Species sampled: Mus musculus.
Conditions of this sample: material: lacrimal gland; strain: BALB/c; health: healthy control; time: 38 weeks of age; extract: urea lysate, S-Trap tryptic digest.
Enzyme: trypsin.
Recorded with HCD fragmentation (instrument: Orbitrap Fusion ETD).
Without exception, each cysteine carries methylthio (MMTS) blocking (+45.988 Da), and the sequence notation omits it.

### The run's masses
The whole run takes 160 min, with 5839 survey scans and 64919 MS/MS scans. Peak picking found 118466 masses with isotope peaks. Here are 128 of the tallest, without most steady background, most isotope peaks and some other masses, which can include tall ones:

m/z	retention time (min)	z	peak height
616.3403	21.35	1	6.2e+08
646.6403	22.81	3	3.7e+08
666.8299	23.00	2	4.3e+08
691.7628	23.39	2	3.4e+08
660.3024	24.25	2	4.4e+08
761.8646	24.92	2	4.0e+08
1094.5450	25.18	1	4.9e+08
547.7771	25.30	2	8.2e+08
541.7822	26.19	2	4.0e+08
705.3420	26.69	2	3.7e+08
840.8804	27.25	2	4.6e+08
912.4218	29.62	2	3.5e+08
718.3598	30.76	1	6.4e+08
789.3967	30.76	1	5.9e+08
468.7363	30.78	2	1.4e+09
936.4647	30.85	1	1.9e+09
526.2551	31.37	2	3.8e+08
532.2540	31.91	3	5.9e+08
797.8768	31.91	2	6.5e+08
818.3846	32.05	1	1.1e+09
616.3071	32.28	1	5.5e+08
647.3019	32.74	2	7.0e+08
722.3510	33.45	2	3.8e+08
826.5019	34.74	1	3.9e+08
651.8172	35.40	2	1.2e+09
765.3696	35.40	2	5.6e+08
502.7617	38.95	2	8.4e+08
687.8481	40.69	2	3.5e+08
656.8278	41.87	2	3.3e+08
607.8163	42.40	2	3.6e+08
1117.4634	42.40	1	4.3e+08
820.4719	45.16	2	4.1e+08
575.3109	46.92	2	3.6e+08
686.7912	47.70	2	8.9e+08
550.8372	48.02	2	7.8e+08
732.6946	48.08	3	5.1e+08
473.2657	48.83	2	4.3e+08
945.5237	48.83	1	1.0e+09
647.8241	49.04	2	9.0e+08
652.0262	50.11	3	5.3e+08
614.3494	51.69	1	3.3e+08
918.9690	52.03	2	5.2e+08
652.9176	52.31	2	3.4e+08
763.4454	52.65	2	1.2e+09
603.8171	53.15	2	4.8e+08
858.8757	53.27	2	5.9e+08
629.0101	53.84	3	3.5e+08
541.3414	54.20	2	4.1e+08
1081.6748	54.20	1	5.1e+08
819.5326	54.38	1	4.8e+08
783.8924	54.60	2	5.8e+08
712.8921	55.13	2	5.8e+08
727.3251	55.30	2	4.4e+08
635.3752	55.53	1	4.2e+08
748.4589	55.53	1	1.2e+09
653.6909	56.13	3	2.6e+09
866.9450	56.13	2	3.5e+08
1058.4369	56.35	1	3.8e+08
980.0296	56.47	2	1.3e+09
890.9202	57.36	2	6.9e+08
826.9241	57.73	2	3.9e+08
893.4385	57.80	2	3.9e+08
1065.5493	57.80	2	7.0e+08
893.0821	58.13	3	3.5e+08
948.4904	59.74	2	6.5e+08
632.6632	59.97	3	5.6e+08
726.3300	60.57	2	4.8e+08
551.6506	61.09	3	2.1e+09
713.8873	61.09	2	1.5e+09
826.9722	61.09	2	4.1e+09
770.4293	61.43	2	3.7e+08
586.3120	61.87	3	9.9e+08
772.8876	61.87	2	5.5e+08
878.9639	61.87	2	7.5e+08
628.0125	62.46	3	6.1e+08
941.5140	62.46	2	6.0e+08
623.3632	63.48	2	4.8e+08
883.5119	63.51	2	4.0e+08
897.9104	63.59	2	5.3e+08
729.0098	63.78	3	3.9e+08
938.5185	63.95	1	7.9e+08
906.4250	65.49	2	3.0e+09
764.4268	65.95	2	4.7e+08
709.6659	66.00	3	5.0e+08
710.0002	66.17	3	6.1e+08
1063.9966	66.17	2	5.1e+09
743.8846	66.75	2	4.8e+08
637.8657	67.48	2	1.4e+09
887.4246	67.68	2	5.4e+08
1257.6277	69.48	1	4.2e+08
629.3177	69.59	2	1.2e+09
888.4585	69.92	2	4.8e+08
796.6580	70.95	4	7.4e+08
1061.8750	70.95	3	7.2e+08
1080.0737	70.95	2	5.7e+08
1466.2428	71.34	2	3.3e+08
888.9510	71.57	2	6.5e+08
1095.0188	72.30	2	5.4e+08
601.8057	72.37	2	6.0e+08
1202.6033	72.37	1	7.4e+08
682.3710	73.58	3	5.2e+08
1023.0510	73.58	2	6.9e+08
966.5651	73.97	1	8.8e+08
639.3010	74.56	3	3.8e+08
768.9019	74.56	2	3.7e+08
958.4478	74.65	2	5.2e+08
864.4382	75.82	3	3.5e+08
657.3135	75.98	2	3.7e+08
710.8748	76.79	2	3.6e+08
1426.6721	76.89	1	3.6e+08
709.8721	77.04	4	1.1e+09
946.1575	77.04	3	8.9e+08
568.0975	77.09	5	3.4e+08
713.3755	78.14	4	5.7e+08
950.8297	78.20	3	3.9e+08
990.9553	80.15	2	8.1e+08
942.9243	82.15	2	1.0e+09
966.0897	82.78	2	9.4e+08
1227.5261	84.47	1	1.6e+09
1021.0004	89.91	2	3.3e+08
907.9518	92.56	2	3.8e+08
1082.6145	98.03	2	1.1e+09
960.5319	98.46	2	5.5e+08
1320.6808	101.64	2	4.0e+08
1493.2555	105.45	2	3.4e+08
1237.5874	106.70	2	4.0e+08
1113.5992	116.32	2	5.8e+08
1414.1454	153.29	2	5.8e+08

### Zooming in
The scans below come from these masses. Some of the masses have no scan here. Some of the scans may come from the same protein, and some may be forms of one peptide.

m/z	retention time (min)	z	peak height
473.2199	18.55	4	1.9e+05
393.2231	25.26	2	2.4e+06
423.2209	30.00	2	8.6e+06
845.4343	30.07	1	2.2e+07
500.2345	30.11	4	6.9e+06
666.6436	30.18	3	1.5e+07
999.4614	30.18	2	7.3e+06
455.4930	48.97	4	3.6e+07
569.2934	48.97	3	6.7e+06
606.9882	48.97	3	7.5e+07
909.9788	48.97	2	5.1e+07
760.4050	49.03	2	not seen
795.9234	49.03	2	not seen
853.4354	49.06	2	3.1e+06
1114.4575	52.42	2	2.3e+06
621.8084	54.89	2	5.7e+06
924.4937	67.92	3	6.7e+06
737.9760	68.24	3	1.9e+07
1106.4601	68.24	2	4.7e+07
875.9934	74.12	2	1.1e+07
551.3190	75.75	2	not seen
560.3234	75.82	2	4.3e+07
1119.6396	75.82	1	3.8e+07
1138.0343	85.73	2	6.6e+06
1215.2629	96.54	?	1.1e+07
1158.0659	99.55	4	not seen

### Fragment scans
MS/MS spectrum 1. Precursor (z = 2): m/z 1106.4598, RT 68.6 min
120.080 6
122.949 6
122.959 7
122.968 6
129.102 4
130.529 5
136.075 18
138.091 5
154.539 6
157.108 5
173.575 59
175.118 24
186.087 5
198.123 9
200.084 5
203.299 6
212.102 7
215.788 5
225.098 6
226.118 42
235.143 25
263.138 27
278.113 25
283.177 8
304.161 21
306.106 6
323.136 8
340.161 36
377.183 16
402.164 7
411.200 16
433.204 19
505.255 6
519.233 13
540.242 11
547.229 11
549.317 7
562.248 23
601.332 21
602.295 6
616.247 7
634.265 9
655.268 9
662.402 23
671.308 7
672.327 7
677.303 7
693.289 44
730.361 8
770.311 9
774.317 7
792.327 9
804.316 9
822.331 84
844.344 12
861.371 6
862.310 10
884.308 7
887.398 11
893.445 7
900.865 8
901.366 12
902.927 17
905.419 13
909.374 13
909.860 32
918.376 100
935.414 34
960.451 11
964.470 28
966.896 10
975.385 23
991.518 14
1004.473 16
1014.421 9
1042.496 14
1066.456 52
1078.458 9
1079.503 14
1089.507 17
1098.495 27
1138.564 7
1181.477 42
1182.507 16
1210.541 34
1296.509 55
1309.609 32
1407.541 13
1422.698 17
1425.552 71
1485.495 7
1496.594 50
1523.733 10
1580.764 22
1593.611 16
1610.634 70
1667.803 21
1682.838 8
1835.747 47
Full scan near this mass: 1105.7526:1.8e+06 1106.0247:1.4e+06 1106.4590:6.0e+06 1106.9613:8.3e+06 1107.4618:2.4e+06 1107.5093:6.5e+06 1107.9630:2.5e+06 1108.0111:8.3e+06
Peak annotations:
| m/z | ion |
|---|---|
| 136.075 | immonium Y |
| 157.108 | y(1)-H2O |
| 175.118 | y(1) |
| 186.087 | internal NA |
| 198.123 | internal PQ-CO |
| 212.102 | internal NP |
| 226.118 | internal PQ |
| 235.143 | a(2) |
| 263.138 | b(2) |
| 278.113 | internal YN |
| 304.161 | y(2) |
| 340.161 | internal NPQ |
| 377.183 | b(3) |
| 411.200 | internal PQNA |
| 433.204 | y(3) |
| 540.242 | internal PQNAE |
| 562.248 | y(4) |
| 602.295 | b(5) |
| 655.268 | internal PQNAED |
| 693.289 | y(5) |
| 804.316 | y(6)-H2O |
| 822.331 | y(6) |
| 909.374 | y(15)-H2O^2 |
| 909.860 | y(15)-NH3^2 |
| 918.376 | y(15)^2 |
| 935.414 | y(7) |
| 1014.421 | b(9)-NH3 |
| 1066.456 | y(8) |
| 1181.477 | y(9) |
| 1296.509 | y(10) |
| 1407.541 | y(11)-H2O |
| 1425.552 | y(11) |
| 1496.594 | y(12) |
| 1593.611 | y(13)-NH3 |
| 1610.634 | y(13) |
| 1835.747 | y(15) |
Best hit: VYNPQNAEDDMIEMEEER, 99%
From: Nucleobindin-2 (Nucb2, P81117)

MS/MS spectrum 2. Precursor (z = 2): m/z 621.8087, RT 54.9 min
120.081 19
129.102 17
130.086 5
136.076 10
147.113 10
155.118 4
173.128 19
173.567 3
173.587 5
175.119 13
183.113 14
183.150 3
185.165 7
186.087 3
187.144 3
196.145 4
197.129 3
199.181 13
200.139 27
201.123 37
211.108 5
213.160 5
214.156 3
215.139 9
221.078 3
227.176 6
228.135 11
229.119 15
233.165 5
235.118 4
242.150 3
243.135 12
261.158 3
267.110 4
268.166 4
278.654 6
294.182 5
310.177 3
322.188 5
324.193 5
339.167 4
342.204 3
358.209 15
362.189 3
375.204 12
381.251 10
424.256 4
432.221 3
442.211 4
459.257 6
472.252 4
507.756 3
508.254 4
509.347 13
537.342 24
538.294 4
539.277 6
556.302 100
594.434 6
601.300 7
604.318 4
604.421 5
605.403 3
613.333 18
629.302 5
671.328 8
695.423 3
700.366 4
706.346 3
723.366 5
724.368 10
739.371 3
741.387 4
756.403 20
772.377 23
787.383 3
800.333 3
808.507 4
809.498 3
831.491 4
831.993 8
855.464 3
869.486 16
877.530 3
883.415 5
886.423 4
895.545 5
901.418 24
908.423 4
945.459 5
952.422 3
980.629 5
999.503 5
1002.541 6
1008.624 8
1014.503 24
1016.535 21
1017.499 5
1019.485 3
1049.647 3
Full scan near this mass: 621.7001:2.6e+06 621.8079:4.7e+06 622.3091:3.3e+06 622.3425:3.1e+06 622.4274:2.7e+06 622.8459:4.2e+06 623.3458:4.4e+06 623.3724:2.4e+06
Peak annotations:
| m/z | ion |
|---|---|
| 120.081 | immonium F |
| 175.119 | y(1) |
| 201.123 | a(2) |
| 211.108 | b(2)-H2O |
| 229.119 | b(2) |
| 322.188 | y(2) |
| 324.193 | b(3)-H2O |
| 342.204 | b(3) |
| 507.756 | y(8)^2 |
| 508.254 | y(8)^2 isotope |
| 538.294 | y(4)-H2O |
| 539.277 | y(4)-NH3 |
| 556.302 | y(4) |
| 671.328 | y(5) |
| 772.377 | y(6) |
| 883.415 | y(7)-H2O |
| 901.418 | y(7) |
| 1014.503 | y(8) |
Best hit: EVLETDPHFR, 99%
From: Nucleobindin-2 (Nucb2, P81117)

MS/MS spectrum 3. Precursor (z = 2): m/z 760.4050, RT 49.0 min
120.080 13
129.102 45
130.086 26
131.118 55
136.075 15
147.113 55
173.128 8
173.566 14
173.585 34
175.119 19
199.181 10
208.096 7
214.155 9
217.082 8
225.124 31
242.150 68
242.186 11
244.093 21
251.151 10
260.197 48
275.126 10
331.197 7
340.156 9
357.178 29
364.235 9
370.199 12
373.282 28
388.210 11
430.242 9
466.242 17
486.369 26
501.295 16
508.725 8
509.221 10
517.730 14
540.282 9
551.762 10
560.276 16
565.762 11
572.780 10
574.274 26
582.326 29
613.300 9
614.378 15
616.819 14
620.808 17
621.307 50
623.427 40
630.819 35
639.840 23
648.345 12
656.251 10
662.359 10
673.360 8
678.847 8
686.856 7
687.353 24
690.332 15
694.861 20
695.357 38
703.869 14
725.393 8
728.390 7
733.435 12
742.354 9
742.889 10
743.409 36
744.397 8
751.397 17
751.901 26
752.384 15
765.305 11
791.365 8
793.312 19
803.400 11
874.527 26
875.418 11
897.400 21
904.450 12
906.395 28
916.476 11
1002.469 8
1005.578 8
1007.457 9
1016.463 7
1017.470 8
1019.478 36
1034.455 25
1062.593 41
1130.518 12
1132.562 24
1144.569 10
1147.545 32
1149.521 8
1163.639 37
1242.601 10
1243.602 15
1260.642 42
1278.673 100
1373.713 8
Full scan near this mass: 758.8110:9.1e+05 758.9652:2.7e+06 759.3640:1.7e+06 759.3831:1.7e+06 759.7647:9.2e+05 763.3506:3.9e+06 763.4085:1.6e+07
Peak annotations:
| m/z | ion |
|---|---|
| 129.102 | y(1)-H2O |
| 130.086 | y(1)-NH3 |
| 147.113 | y(1) |
| 214.155 | a(2) |
| 217.082 | internal DT |
| 225.124 | b(2)-NH3 |
| 242.150 | b(2) |
| 242.186 | y(2)-H2O |
| 244.093 | internal QD |
| 251.151 | internal HL |
| 260.197 | y(2) |
| 275.126 | internal HH |
| 340.156 | b(3)-NH3 |
| 357.178 | b(3) |
| 364.235 | internal HLL |
| 373.282 | y(3) |
| 388.210 | internal HHL |
| 486.369 | y(4) |
| 501.295 | internal HHLL |
| 508.725 | b(9)-H2O^2 |
| 509.221 | b(9)-NH3^2 |
| 517.730 | b(9)^2 |
| 565.762 | b(10)-NH3^2 |
| 574.274 | b(10)^2 |
| 582.326 | y(10)^2 |
| 623.427 | y(5) |
| 630.819 | b(11)^2 |
| 639.840 | y(11)^2 |
| 678.847 | b(12)-NH3^2 |
| 687.353 | b(12)^2 |
| 694.861 | y(12)-H2O^2 |
| 695.357 | y(12)-NH3^2 |
| 703.869 | y(12)^2 |
| 751.397 | precursor-H2O^2 |
| 751.901 | precursor-NH3^2 |
| 874.527 | y(7) |
| 897.400 | b(8) |
| 1005.578 | y(8) |
| 1016.463 | b(9)-H2O |
| 1017.470 | b(9)-H2O isotope |
| 1034.455 | b(9) |
| 1062.593 | y(9) |
| 1130.518 | b(10)-NH3 |
| 1147.545 | b(10) |
| 1163.639 | y(10) |
| 1242.601 | b(11)-H2O |
| 1243.602 | b(11)-NH3 |
| 1260.642 | y(11)-H2O |
| 1278.673 | y(11) |
| 1373.713 | b(12) |
Best hit: LQDTGMNHHLLLK, 99%
From: Nucleobindin-2 (Nucb2, P81117)

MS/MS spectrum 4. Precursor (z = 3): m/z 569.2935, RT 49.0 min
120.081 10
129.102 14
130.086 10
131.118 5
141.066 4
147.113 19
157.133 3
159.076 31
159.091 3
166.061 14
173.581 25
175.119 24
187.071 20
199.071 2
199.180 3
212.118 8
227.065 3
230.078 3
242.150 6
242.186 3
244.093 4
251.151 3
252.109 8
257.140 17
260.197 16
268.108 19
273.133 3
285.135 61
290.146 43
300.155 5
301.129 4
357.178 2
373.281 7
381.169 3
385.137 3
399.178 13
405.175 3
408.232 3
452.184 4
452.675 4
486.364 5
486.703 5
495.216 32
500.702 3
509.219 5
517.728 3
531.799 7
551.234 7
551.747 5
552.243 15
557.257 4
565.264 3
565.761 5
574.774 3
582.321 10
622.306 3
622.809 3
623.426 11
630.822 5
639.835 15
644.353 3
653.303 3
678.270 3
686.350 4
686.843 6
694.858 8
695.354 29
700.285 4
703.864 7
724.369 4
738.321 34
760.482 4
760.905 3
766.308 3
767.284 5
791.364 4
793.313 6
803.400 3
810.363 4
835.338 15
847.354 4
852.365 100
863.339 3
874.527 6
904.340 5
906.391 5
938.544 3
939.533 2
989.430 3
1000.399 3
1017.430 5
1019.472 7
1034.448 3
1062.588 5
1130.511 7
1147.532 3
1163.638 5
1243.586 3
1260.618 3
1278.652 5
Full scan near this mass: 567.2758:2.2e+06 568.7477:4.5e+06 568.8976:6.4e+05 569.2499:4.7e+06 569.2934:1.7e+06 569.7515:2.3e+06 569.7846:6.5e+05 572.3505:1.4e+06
Compared with scan 3, the neutral mass is about 186.06 Da heavier. The peaks in common include scan 3's y(5), y(7), y(9), y(10), y(10)^2, y(11), y(11)^2 and y(12)^2.
Peak annotations:
| m/z | ion |
|---|---|
| 129.102 | y(1)-H2O |
| 130.086 | y(1)-NH3 |
| 147.113 | y(1) |
| 159.076 | a(2) |
| 187.071 | b(2) |
| 242.186 | y(2)-H2O |
| 260.197 | y(2) |
| 300.155 | b(3) |
| 357.178 | internal LQD |
| 373.281 | y(3) |
| 486.364 | y(4) |
| 531.799 | y(9)^2 |
| 582.321 | y(10)^2 |
| 623.426 | y(5) |
| 639.835 | y(11)^2 |
| 694.858 | y(12)-H2O^2 |
| 695.354 | y(12)-NH3^2 |
| 703.864 | y(12)^2 |
| 760.482 | y(6) |
| 874.527 | y(7) |
| 1062.588 | y(9) |
| 1163.638 | y(10) |
| 1278.652 | y(11) |
Best hit: DALQDTGMNHHLLLK, 99%
From: Nucleobindin-2 (Nucb2, P81117)

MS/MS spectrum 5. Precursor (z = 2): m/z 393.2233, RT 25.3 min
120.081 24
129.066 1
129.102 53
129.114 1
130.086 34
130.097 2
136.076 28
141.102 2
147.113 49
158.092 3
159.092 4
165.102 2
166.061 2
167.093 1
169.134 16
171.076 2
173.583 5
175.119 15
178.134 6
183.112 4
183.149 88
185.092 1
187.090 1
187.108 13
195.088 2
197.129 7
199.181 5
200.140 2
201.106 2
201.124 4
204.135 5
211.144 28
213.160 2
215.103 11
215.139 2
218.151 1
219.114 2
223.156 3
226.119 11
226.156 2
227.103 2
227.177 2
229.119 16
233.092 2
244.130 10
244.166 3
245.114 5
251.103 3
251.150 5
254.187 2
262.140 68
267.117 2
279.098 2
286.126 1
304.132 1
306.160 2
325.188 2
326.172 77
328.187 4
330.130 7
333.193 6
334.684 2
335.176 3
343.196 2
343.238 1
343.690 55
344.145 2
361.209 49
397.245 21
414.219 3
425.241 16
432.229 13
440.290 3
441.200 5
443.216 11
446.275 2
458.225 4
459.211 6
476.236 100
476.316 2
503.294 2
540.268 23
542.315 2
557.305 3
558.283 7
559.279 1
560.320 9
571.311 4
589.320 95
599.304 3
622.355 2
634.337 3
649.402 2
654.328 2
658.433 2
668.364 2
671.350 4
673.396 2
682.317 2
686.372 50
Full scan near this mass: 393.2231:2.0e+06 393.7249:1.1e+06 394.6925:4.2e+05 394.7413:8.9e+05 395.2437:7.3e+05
Peak annotations:
| m/z | ion |
|---|---|
| 129.102 | y(1)-H2O |
| 130.086 | y(1)-NH3 |
| 147.113 | y(1) |
| 169.134 | a(2) |
| 183.149 | internal PI-CO |
| 187.108 | internal DV-CO |
| 197.129 | b(2) |
| 201.124 | internal ID-CO |
| 211.144 | internal PI |
| 215.103 | internal DV |
| 229.119 | internal ID |
| 244.130 | y(2)-H2O |
| 245.114 | y(2)-NH3 |
| 262.140 | y(2) |
| 326.172 | internal PID |
| 328.187 | internal IDV |
| 330.130 | internal DVD |
| 334.684 | y(6)-H2O^2 |
| 335.176 | y(6)-NH3^2 |
| 343.196 | y(3)-H2O |
| 343.690 | y(6)^2 |
| 361.209 | y(3) |
| 397.245 | a(4) |
| 425.241 | b(4) |
| 443.216 | internal IDVD |
| 458.225 | y(4)-H2O |
| 459.211 | y(4)-NH3 |
| 476.236 | y(4) |
| 540.268 | internal PIDVD |
| 571.311 | y(5)-H2O |
| 589.320 | y(5) |
| 668.364 | y(6)-H2O |
| 686.372 | y(6) |
Best hit: VPIDVDK, 99%
From: Nucleobindin-2 (Nucb2, P81117)

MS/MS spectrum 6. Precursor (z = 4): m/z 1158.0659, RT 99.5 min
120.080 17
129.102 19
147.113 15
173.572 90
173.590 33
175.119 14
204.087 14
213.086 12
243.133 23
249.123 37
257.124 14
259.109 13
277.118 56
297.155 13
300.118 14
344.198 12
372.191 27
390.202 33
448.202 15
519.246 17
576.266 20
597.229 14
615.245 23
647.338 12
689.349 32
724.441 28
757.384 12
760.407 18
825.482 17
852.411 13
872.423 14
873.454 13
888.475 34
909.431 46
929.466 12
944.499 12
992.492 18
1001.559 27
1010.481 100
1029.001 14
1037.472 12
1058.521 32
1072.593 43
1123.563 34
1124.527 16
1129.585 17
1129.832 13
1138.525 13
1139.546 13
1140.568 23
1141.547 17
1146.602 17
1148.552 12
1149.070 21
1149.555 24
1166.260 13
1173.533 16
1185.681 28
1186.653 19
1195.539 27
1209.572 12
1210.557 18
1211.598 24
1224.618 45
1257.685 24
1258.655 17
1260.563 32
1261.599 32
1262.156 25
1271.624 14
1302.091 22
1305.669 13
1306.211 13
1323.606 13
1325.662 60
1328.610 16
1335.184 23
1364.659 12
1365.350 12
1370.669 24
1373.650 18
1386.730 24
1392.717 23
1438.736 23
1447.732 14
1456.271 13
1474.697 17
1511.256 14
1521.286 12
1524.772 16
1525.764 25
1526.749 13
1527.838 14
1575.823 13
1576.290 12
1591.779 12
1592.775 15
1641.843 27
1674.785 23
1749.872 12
Peak annotations:
| m/z | ion |
|---|---|
| 120.080 | immonium F |
| 129.102 | y(1)-H2O |
| 147.113 | y(1) |
| 249.123 | a(2) |
| 259.109 | b(2)-H2O |
| 277.118 | b(2) |
| 300.118 | internal PDS |
| 372.191 | b(3)-H2O |
| 390.202 | b(3) |
| 519.246 | b(4) |
| 760.407 | y(6) |
| 888.475 | y(7) |
| 1001.559 | y(8) |
| 1072.593 | y(9) |
| 1146.602 | y(19)^2 |
| 1185.681 | y(10) |
| 1335.184 | y(22)^2 |
| 1370.669 | y(34)^3 |
| 1511.256 | y(25)-NH3^2 |
Best hit: EFLEPDSWETLDQQQLFTEDELKEYESIIAIQENELKK at M+1, 85%; something else, 15%
From: Nucleobindin-2 (Nucb2, P81117)

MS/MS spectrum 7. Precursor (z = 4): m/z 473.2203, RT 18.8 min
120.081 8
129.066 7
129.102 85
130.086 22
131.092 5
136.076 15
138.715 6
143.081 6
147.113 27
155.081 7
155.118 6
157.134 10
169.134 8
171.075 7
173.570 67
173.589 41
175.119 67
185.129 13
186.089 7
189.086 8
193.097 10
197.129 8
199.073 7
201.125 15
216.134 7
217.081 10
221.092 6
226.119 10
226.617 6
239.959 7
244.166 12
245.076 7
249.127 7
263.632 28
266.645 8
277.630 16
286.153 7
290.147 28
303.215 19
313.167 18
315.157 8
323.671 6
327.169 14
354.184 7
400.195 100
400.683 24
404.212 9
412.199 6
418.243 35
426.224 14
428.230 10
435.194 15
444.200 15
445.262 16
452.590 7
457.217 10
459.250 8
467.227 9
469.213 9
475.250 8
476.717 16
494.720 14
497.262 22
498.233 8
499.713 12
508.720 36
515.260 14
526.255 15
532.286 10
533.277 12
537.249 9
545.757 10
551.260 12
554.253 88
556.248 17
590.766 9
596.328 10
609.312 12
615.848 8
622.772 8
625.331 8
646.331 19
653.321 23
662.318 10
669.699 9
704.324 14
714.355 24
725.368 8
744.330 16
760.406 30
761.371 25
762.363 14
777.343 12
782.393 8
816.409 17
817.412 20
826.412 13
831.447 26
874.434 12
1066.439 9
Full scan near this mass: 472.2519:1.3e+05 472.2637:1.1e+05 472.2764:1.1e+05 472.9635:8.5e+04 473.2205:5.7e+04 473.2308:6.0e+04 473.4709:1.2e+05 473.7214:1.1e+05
Peak annotations:
| m/z | ion |
|---|---|
| 175.119 | y(1) |
| 266.645 | y(4)^2 |
| 277.630 | b(4)^2 |
| 290.147 | y(2) |
| 315.157 | y(5)-NH3^2 |
| 323.671 | y(5)^2 |
| 327.169 | b(5)^2 |
| 400.683 | b(6)^2 |
| 418.243 | y(3) |
| 435.194 | b(7)-H2O^2 |
| 444.200 | b(7)^2 |
| 499.713 | b(8)-H2O^2 |
| 508.720 | b(8)^2 |
| 515.260 | y(4)-NH3 |
| 526.255 | a(4) |
| 532.286 | y(4) |
| 537.249 | y(9)-NH3^2 |
| 545.757 | y(9)^2 |
| 554.253 | b(4) |
| 556.248 | b(9)-H2O^2 |
| 622.772 | b(10)^2 |
| 646.331 | y(5) |
| 653.321 | b(5) |
| 744.330 | y(6)-NH3 |
| 874.434 | y(7) |
Best hit: MREHVM[Oxidation]SEIDNNKDR, 99%
From: Nucleobindin-2 (Nucb2, P81117)

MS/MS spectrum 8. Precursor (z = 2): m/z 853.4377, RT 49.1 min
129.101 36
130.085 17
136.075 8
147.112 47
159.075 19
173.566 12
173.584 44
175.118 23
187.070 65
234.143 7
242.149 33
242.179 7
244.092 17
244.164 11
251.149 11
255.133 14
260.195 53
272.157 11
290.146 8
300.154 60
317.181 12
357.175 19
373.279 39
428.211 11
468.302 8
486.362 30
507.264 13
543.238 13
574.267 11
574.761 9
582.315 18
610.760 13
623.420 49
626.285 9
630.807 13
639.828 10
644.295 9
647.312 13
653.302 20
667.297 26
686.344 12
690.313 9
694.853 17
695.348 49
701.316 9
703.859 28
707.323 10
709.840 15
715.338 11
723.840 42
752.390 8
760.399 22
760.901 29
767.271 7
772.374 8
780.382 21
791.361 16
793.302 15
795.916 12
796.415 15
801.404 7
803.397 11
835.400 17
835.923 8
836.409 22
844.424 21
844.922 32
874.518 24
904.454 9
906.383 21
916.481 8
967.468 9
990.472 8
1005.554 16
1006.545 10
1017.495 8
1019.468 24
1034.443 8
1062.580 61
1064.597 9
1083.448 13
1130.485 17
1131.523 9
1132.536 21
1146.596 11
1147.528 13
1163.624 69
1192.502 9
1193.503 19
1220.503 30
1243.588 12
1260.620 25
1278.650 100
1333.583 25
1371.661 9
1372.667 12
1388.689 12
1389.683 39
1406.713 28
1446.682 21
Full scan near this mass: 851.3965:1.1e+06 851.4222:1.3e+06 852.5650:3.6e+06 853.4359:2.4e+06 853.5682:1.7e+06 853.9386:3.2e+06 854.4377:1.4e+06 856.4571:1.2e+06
Same neutral mass as scan 4, in a different charge state and at about the same time. Shared peaks include scan 4's y(5), y(7), y(9), y(10), y(10)^2, y(11), y(11)^2 and y(12)^2.
Peak annotations:
| m/z | ion |
|---|---|
| 129.101 | y(1)-H2O |
| 130.085 | y(1)-NH3 |
| 147.112 | y(1) |
| 159.075 | a(2) |
| 187.070 | b(2) |
| 242.149 | internal LQ |
| 244.092 | internal QD |
| 251.149 | internal HL |
| 260.195 | y(2) |
| 272.157 | a(3) |
| 300.154 | b(3) |
| 357.175 | internal LQD |
| 373.279 | y(3) |
| 428.211 | b(4) |
| 486.362 | y(4) |
| 543.238 | b(5) |
| 582.315 | y(10)^2 |
| 610.760 | b(11)^2 |
| 623.420 | y(5) |
| 639.828 | y(11)^2 |
| 667.297 | b(12)^2 |
| 694.853 | y(12)-H2O^2 |
| 695.348 | y(12)-NH3^2 |
| 701.316 | b(7) |
| 703.859 | y(12)^2 |
| 723.840 | b(13)^2 |
| 760.399 | y(13)^2 |
| 760.901 | y(13)^2 isotope |
| 780.382 | b(14)^2 |
| 795.916 | y(14)^2 |
| 796.415 | y(14)^2 isotope |
| 844.424 | precursor-H2O^2 |
| 844.922 | precursor-NH3^2 |
| 874.518 | y(7) |
| 1005.554 | y(8) |
| 1062.580 | y(9) |
| 1083.448 | b(10) |
| 1146.596 | y(10)-NH3 |
| 1163.624 | y(10) |
| 1192.502 | a(11) |
| 1220.503 | b(11) |
| 1278.650 | y(11) |
| 1333.583 | b(12) |
| 1388.689 | y(12)-H2O |
| 1389.683 | y(12)-NH3 |
| 1406.713 | y(12) |
| 1446.682 | b(13) |
Best hit: DALQDTGMNHHLLLK, 99%
From: Nucleobindin-2 (Nucb2, P81117)

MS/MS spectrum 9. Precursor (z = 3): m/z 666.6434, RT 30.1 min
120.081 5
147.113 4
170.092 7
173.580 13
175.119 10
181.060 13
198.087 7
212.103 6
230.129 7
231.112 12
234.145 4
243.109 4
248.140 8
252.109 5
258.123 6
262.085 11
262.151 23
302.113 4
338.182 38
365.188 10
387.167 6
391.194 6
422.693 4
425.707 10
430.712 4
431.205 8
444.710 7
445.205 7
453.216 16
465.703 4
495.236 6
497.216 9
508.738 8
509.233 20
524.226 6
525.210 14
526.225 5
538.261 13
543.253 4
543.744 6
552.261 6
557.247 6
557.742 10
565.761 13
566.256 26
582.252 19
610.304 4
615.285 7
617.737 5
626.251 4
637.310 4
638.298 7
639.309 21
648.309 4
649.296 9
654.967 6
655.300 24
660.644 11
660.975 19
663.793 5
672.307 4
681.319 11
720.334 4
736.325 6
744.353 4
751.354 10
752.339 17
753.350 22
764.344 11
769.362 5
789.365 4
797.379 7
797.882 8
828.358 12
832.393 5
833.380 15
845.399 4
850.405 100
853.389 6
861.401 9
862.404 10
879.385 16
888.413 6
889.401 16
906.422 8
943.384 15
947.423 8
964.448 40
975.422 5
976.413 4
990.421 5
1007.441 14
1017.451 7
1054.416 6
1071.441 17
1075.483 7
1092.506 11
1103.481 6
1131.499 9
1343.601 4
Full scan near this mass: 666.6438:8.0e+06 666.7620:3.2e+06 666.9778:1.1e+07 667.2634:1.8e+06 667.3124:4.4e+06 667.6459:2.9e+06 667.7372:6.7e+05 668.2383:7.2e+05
Peak annotations:
| m/z | ion |
|---|---|
| 120.081 | immonium F |
| 175.119 | y(1) |
| 212.103 | internal NP |
| 243.109 | internal QN |
| 248.140 | a(2) |
| 252.109 | internal NH |
| 258.123 | b(2)-H2O |
| 262.151 | y(2) |
| 387.167 | b(3)-H2O |
| 391.194 | y(3) |
| 425.707 | y(7)^2 |
| 444.710 | b(7)-H2O^2 |
| 445.205 | b(7)-NH3^2 |
| 508.738 | b(8)-H2O^2 |
| 509.233 | b(8)-NH3^2 |
| 524.226 | b(4)-H2O |
| 525.210 | b(4)-NH3 |
| 538.261 | y(4) |
| 565.761 | b(9)-H2O^2 |
| 566.256 | b(9)-NH3^2 |
| 615.285 | y(10)^2 |
| 637.310 | b(5)-H2O |
| 638.298 | b(5)-NH3 |
| 639.309 | y(5) |
| 660.644 | precursor-H2O^3 |
| 660.975 | precursor-NH3^3 |
| 663.793 | y(11)-NH3^2 |
| 672.307 | y(11)^2 |
| 720.334 | y(12)-NH3^2 |
| 736.325 | y(6)-NH3 |
| 751.354 | b(6)-H2O |
| 752.339 | b(6)-NH3 |
| 753.350 | y(6) |
| 769.362 | b(6) |
| 797.379 | y(13)^2 |
| 797.882 | y(13)^2 isotope |
| 832.393 | y(7)-H2O |
| 833.380 | y(7)-NH3 |
| 850.405 | y(7) |
| 853.389 | y(14)-NH3^2 |
| 888.413 | b(7)-H2O |
| 889.401 | b(7)-NH3 |
| 906.422 | b(7) |
| 947.423 | y(8)-NH3 |
| 964.448 | y(8) |
| 1017.451 | b(8)-NH3 |
| 1075.483 | y(9)-NH3 |
| 1092.506 | y(9) |
| 1131.499 | b(9)-NH3 |
| 1343.601 | y(11) |
Best hit: QFEHLNHQNPNTFESR, 99%
From: Nucleobindin-2 (Nucb2, P81117)
Probable second peptide in the scan: NM[Oxidation]QDM[Oxidation]VEDYR, charge 2, m/z 666.76; its peaks: b(2) 262.085, y(2) 338.182, y(4) 582.252, y(5) 681.319, y(6) 828.358, y(7) 943.384, y(8) 1071.441

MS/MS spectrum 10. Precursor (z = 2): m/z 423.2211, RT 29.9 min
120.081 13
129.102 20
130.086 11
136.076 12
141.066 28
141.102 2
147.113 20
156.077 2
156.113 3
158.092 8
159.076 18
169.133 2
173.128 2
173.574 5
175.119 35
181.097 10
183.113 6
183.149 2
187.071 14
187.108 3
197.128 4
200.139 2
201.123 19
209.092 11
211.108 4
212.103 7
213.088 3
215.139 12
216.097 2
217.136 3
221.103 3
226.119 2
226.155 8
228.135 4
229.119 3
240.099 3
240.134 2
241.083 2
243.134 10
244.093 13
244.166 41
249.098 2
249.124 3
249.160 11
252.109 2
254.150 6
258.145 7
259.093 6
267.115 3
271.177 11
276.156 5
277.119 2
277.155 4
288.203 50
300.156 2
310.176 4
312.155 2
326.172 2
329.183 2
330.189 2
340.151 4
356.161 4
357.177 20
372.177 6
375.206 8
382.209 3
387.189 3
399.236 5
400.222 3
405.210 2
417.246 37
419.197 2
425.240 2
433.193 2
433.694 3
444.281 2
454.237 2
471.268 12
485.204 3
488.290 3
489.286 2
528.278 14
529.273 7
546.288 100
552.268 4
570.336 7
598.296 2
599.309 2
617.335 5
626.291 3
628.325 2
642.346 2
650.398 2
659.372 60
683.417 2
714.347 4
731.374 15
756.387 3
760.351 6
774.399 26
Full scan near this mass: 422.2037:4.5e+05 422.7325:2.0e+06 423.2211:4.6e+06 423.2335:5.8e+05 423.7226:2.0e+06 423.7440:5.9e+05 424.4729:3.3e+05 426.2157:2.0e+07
Peak annotations:
| m/z | ion |
|---|---|
| 158.092 | y(1)-NH3 |
| 159.076 | a(2) |
| 175.119 | y(1) |
| 187.071 | b(2) |
| 201.123 | internal DI-CO |
| 215.139 | internal IE-CO |
| 229.119 | internal DI |
| 241.083 | internal EE-H2O |
| 243.134 | internal IE |
| 259.093 | internal EE |
| 271.177 | y(2)-NH3 |
| 288.203 | y(2) |
| 300.156 | b(3) |
| 330.189 | y(5)^2 |
| 372.177 | internal IEE |
| 399.236 | y(3)-H2O |
| 400.222 | y(3)-NH3 |
| 417.246 | y(3) |
| 528.278 | y(4)-H2O |
| 546.288 | y(4) |
| 642.346 | y(5)-NH3 |
| 659.372 | y(5) |
| 756.387 | y(6)-H2O |
| 774.399 | y(6) |
Best hit: ADIEEIR, 95%
From: Nucleobindin-2 (Nucb2, P81117)

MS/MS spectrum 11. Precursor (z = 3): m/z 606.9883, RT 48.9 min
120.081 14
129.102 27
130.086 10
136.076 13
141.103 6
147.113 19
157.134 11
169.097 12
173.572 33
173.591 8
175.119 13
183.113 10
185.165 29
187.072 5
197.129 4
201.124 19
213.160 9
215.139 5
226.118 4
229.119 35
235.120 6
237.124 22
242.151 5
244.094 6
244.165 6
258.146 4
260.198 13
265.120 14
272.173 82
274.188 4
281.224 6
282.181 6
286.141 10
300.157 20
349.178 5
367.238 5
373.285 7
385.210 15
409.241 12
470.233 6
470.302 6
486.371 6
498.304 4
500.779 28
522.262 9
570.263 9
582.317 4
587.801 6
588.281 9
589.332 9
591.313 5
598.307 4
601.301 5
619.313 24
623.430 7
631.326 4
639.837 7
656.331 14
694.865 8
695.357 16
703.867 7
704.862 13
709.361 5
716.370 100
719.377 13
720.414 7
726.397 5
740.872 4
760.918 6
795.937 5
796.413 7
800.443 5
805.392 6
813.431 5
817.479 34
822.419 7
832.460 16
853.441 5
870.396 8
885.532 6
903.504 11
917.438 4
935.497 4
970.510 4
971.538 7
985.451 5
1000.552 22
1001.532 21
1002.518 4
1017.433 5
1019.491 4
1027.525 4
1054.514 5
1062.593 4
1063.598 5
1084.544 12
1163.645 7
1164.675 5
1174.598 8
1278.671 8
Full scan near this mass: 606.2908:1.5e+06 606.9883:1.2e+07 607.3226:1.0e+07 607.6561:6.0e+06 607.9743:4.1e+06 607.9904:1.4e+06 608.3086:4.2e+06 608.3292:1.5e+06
Relative to scan 8, this peptide measures about 113.08 Da heavier. Recurring here: scan 8's y(4), y(5), y(9), y(10), y(10)^2, y(11), y(11)^2 and y(12)^2. Moved by the same mass: that scan's b(2) to 300.157 (b(3) here), b(5) to 656.331 (b(6) here).
Peak annotations:
| m/z | ion |
|---|---|
| 129.102 | y(1)-H2O |
| 130.086 | y(1)-NH3 |
| 147.113 | y(1) |
| 201.124 | a(2) |
| 229.119 | b(2) |
| 260.198 | y(2) |
| 300.157 | b(3) |
| 373.285 | y(3) |
| 486.371 | y(4) |
| 582.317 | y(10)^2 |
| 623.430 | y(5) |
| 631.326 | y(11)-NH3^2 |
| 639.837 | y(11)^2 |
| 656.331 | b(6) |
| 694.865 | y(12)-H2O^2 |
| 695.357 | y(12)-NH3^2 |
| 703.867 | y(12)^2 |
| 795.937 | y(14)^2 |
| 853.441 | y(15)^2 |
| 1062.593 | y(9) |
| 1063.598 | y(9) isotope |
| 1163.645 | y(10) |
| 1278.671 | y(11) |
Best hit: LDALQDTGMNHHLLLK, 99%
From: Nucleobindin-2 (Nucb2, P81117)

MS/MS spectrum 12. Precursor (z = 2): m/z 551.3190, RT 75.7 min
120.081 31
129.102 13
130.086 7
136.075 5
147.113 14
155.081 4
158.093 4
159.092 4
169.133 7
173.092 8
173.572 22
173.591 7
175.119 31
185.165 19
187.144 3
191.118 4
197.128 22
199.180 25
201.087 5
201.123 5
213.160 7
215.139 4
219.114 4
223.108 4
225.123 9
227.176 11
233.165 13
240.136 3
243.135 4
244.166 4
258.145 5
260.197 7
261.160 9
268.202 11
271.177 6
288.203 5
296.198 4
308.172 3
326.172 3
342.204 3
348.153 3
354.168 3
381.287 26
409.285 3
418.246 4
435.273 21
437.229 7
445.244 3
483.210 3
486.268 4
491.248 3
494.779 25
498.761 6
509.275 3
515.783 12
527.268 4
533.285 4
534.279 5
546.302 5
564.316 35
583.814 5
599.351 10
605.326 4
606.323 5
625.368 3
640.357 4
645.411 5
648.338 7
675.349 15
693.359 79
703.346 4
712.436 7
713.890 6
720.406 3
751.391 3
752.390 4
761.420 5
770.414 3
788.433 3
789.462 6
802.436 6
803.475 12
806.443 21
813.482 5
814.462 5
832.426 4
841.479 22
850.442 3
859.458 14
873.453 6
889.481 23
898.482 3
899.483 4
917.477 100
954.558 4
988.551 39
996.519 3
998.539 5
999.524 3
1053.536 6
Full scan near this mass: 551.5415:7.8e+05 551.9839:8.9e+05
Peak annotations:
| m/z | ion |
|---|---|
| 120.081 | immonium F |
| 158.093 | y(1)-NH3 |
| 175.119 | y(1) |
| 185.165 | a(2) |
| 213.160 | b(2) |
| 268.202 | a(3) |
| 271.177 | y(2)-NH3 |
| 288.203 | y(2) |
| 296.198 | b(3) |
| 326.172 | internal T[Dehydrated]LE |
| 381.287 | a(4) |
| 409.285 | b(4) |
| 418.246 | y(3)-NH3 |
| 435.273 | y(3) |
| 445.244 | y(7)^2 |
| 486.268 | y(8)-NH3^2 |
| 494.779 | y(8)^2 |
| 546.302 | y(4)-H2O |
| 564.316 | y(4) |
| 675.349 | y(5)-H2O |
| 693.359 | y(5) |
| 788.433 | y(6)-H2O |
| 806.443 | y(6) |
| 889.481 | y(7) |
| 988.551 | y(8) |
Best hit: LVT[Dehydrated]LEEFLR, 90%
From: Nucleobindin-2 (Nucb2, P81117)

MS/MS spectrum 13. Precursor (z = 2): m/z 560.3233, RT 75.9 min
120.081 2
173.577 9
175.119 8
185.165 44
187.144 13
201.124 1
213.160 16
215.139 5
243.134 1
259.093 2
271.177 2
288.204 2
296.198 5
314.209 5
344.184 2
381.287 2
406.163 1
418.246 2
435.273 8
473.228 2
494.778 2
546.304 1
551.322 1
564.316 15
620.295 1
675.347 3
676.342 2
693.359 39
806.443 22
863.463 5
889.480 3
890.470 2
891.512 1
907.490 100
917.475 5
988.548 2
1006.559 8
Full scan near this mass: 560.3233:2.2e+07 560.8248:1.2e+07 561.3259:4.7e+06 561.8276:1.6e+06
Compared with scan 12, the neutral mass is about 18.01 Da heavier. Shared peaks include scan 12's b(2), y(1), y(2), y(3), y(4), y(5) and y(6). Shifted by that mass: scan 12's b(3) to 314.209, y(7) to 907.490, y(8) to 1006.559.
Peak annotations:
| m/z | ion |
|---|---|
| 120.081 | immonium F |
| 175.119 | y(1) |
| 185.165 | a(2) |
| 187.144 | internal TL-CO |
| 201.124 | internal VT |
| 213.160 | b(2) |
| 215.139 | internal TL |
| 243.134 | internal LE |
| 259.093 | internal EE |
| 271.177 | y(2)-NH3 |
| 288.204 | y(2) |
| 296.198 | b(3)-H2O |
| 314.209 | b(3) |
| 344.184 | internal TLE |
| 406.163 | internal EEF |
| 418.246 | y(3)-NH3 |
| 435.273 | y(3) |
| 473.228 | internal TLEE |
| 494.778 | y(8)-H2O^2 |
| 546.304 | y(4)-H2O |
| 551.322 | precursor-H2O^2 |
| 564.316 | y(4) |
| 675.347 | y(5)-H2O |
| 693.359 | y(5) |
| 806.443 | y(6) |
| 889.480 | y(7)-H2O |
| 890.470 | y(7)-NH3 |
| 907.490 | y(7) |
| 988.548 | y(8)-H2O |
| 1006.559 | y(8) |
Best hit: LVTLEEFLR, 99%
From: Nucleobindin-2 (Nucb2, P81117)

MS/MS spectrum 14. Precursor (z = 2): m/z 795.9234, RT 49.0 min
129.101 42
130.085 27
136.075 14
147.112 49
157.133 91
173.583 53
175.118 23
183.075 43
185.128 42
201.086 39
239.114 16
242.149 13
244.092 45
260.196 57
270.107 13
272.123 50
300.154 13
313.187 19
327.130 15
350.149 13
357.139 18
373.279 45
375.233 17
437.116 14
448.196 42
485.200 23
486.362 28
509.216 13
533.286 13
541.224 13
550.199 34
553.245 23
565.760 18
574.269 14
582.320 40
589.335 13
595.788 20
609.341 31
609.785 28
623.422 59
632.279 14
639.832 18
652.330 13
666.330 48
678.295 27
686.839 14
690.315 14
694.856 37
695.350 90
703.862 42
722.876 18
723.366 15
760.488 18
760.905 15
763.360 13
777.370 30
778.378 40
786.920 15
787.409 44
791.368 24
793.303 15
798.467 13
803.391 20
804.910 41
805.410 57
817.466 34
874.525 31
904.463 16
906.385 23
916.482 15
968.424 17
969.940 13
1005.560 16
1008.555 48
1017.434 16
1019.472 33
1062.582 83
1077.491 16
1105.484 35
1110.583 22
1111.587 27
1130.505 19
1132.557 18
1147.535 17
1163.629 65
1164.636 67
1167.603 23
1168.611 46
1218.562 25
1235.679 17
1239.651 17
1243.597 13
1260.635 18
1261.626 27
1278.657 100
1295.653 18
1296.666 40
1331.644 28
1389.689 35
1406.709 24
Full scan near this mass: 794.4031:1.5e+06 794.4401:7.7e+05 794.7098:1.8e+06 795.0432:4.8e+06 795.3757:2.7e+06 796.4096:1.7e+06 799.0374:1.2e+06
Compared with scan 3, this peptide measures about 71.04 Da heavier. Recurring here: scan 3's y(7), y(8), y(9), y(10), y(10)^2, y(11), y(11)^2 and y(12)^2. Shifted by that mass, divided by the ion's charge: that scan's b(2) to 313.187 (b(3) here), b(8) to 968.424 (b(9) here), b(9) to 1105.484 (b(10) here), b(9)^2 to 553.245 (b(10)^2 here), b(10) to 1218.562 (b(11) here).
Peak annotations:
| m/z | ion |
|---|---|
| 129.101 | y(1)-H2O |
| 130.085 | y(1)-NH3 |
| 147.112 | y(1) |
| 157.133 | a(2) |
| 185.128 | b(2) |
| 242.149 | internal LQ |
| 244.092 | internal QD |
| 260.196 | y(2) |
| 313.187 | b(3) |
| 373.279 | y(3) |
| 486.362 | y(4) |
| 553.245 | b(10)^2 |
| 582.320 | y(10)^2 |
| 609.785 | b(11)^2 |
| 623.422 | y(5) |
| 639.832 | y(11)^2 |
| 666.330 | b(12)^2 |
| 694.856 | y(12)-H2O^2 |
| 695.350 | y(12)-NH3^2 |
| 703.862 | y(12)^2 |
| 722.876 | b(13)^2 |
| 760.488 | y(6) |
| 786.920 | precursor-H2O^2 |
| 787.409 | precursor-NH3^2 |
| 874.525 | y(7) |
| 968.424 | b(9) |
| 1005.560 | y(8) |
| 1062.582 | y(9) |
| 1077.491 | a(10) |
| 1105.484 | b(10) |
| 1163.629 | y(10) |
| 1164.636 | y(10) isotope |
| 1218.562 | b(11) |
| 1260.635 | y(11)-H2O |
| 1261.626 | y(11)-NH3 |
| 1278.657 | y(11) |
| 1331.644 | b(12) |
| 1389.689 | y(12)-NH3 |
| 1406.709 | y(12) |
Best hit: ALQDTGMNHHLLLK, 99%
From: Nucleobindin-2 (Nucb2, P81117)

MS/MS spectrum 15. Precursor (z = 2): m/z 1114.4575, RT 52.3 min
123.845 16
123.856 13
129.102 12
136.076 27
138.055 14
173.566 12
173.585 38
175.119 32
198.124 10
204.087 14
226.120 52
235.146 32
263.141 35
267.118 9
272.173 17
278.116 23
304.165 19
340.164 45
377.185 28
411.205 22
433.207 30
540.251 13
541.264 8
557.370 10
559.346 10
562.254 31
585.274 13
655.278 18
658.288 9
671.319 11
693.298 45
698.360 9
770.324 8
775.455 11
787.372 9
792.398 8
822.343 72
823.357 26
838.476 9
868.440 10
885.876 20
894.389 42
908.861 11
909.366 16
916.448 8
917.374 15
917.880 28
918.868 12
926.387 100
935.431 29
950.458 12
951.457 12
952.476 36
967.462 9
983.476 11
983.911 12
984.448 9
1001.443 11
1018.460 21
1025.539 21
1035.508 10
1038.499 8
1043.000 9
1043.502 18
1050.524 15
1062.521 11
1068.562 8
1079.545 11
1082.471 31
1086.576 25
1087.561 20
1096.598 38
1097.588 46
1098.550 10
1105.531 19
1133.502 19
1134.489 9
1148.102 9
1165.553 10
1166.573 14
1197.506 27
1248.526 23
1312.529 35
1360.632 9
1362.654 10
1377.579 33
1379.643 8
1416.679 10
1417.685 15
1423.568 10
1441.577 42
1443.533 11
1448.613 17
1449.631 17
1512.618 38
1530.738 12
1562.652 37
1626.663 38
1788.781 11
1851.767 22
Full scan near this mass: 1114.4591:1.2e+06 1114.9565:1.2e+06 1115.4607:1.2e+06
Compared with scan 1, the neutral mass is about 16.00 Da heavier. Recurring here: that scan's b(3), y(1), y(2), y(3), y(4), y(5), y(6) and y(7). Moved by the same mass: that scan's y(8) to 1082.471, y(10) to 1312.529, y(11) to 1441.577, y(12) to 1512.618, y(13) to 1626.663.
Peak annotations:
| m/z | ion |
|---|---|
| 136.076 | immonium Y |
| 175.119 | y(1) |
| 235.146 | a(2) |
| 263.141 | b(2) |
| 304.165 | y(2) |
| 340.164 | internal NPQ |
| 377.185 | b(3) |
| 411.205 | internal PQNA |
| 433.207 | y(3) |
| 540.251 | internal PQNAE |
| 562.254 | y(4) |
| 585.274 | b(5)-NH3 |
| 655.278 | internal PQNAED |
| 693.298 | y(5) |
| 787.372 | b(7) |
| 822.343 | y(6) |
| 894.389 | y(15)-CH4SO^2 |
| 917.374 | y(15)-H2O^2 |
| 917.880 | y(15)-NH3^2 |
| 926.387 | y(15)^2 |
| 935.431 | y(7) |
| 1018.460 | y(8)-CH4SO |
| 1082.471 | y(8) |
| 1197.506 | y(9) |
| 1248.526 | y(10)-CH4SO |
| 1312.529 | y(10) |
| 1423.568 | y(11)-H2O |
| 1441.577 | y(11) |
| 1512.618 | y(12) |
| 1562.652 | y(13)-CH4SO |
| 1626.663 | y(13) |
| 1851.767 | y(15) |
Best hit: VYNPQNAEDDM[Oxidation]IEMEEER, 99%
From: Nucleobindin-2 (Nucb2, P81117)

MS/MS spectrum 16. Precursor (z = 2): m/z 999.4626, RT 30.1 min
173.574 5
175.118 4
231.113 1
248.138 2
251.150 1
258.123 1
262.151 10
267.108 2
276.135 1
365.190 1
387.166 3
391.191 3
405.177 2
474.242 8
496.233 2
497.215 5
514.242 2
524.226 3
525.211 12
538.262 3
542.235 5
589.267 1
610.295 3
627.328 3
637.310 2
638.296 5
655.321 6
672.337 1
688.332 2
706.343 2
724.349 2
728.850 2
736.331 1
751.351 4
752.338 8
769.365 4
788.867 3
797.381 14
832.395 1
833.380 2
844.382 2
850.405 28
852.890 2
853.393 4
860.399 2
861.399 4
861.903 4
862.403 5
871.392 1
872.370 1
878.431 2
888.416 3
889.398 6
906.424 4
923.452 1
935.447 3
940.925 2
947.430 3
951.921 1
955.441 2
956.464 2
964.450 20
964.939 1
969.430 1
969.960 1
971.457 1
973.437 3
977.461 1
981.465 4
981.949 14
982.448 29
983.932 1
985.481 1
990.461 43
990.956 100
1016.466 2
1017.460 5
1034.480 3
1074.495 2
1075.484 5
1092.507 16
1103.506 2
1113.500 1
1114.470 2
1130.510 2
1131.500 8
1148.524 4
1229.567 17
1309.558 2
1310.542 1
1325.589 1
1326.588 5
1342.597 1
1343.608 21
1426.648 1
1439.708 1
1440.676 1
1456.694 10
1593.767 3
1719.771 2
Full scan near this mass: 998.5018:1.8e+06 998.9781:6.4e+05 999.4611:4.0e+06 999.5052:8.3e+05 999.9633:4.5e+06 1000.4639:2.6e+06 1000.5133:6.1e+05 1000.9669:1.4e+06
Same neutral mass as scan 9, at another charge and at about the same time. The peaks in common include that scan's y(2), y(3), y(4), y(7), y(8), y(9), y(11) and y(13)^2.
Peak annotations:
| m/z | ion |
|---|---|
| 175.118 | y(1) |
| 248.138 | a(2) |
| 251.150 | internal HL |
| 258.123 | b(2)-H2O |
| 262.151 | y(2) |
| 267.108 | internal EH |
| 276.135 | b(2) |
| 387.166 | b(3)-H2O |
| 391.191 | y(3) |
| 405.177 | b(3) |
| 514.242 | a(4) |
| 524.226 | b(4)-H2O |
| 525.211 | b(4)-NH3 |
| 538.262 | y(4) |
| 542.235 | b(4) |
| 627.328 | a(5) |
| 637.310 | b(5)-H2O |
| 638.296 | b(5)-NH3 |
| 655.321 | b(5) |
| 728.850 | y(12)^2 |
| 736.331 | y(6)-NH3 |
| 751.351 | b(6)-H2O |
| 752.338 | b(6)-NH3 |
| 769.365 | b(6) |
| 788.867 | y(13)-NH3^2 |
| 797.381 | y(13)^2 |
| 832.395 | y(7)-H2O |
| 833.380 | y(7)-NH3 |
| 850.405 | y(7) |
| 852.890 | y(14)-H2O^2 |
| 853.393 | y(14)-NH3^2 |
| 861.903 | y(14)^2 |
| 862.403 | y(14)^2 isotope |
| 878.431 | a(7) |
| 888.416 | b(7)-H2O |
| 889.398 | b(7)-NH3 |
| 906.424 | b(7) |
| 947.430 | y(8)-NH3 |
| 964.450 | y(8) |
| 990.461 | precursor-H2O^2 |
| 990.956 | precursor-NH3^2 |
| 1016.466 | b(8)-H2O |
| 1017.460 | b(8)-NH3 |
| 1034.480 | b(8) |
| 1074.495 | y(9)-H2O |
| 1075.484 | y(9)-NH3 |
| 1092.507 | y(9) |
| 1130.510 | b(9)-H2O |
| 1131.500 | b(9)-NH3 |
| 1148.524 | b(9) |
| 1229.567 | y(10) |
| 1325.589 | y(11)-H2O |
| 1326.588 | y(11)-NH3 |
| 1342.597 | b(11)-NH3 |
| 1343.608 | y(11) |
| 1456.694 | y(12) |
| 1593.767 | y(13) |
Best hit: QFEHLNHQNPNTFESR, 99%
From: Nucleobindin-2 (Nucb2, P81117)

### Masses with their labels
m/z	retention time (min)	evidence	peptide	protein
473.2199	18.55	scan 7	MREHVM[Oxidation]SEIDNNKDR	Nucb2
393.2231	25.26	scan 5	VPIDVDK	Nucb2
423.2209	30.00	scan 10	ADIEEIR	Nucb2
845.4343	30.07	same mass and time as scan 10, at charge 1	ADIEEIR	Nucb2
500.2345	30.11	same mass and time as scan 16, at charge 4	QFEHLNHQNPNTFESR	Nucb2
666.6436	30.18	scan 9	QFEHLNHQNPNTFESR	Nucb2
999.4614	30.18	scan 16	QFEHLNHQNPNTFESR	Nucb2
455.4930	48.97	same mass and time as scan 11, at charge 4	LDALQDTGMNHHLLLK	Nucb2
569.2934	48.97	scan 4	DALQDTGMNHHLLLK	Nucb2
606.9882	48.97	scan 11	LDALQDTGMNHHLLLK	Nucb2
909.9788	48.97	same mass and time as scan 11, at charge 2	LDALQDTGMNHHLLLK	Nucb2
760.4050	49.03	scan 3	LQDTGMNHHLLLK	Nucb2
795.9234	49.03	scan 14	ALQDTGMNHHLLLK	Nucb2
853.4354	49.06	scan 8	DALQDTGMNHHLLLK	Nucb2
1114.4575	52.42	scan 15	VYNPQNAEDDM[Oxidation]IEMEEER	Nucb2
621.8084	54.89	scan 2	EVLETDPHFR	Nucb2
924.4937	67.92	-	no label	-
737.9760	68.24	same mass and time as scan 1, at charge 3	VYNPQNAEDDMIEMEEER	Nucb2
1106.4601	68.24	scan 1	VYNPQNAEDDMIEMEEER	Nucb2
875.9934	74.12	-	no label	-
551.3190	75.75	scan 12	LVT[Dehydrated]LEEFLR	Nucb2
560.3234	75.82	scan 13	LVTLEEFLR	Nucb2
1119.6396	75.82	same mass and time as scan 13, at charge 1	LVTLEEFLR	Nucb2
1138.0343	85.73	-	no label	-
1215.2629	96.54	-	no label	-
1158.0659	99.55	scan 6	EFLEPDSWETLDQQQLFTEDELKEYESIIAIQENELKK at M+1	Nucb2

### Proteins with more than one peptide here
- Scans 1, 2, 3, 4, 5, 6, 7, 8, 9, 10, 11, 12, 13, 14, 15 and 16: 12 peptides of Nucleobindin-2 (Nucb2, P81117). These scans cover residues 25-31, 63-72, 78-84, 122-153, 277-294, 297-320 and 326-363 of its 420 residues.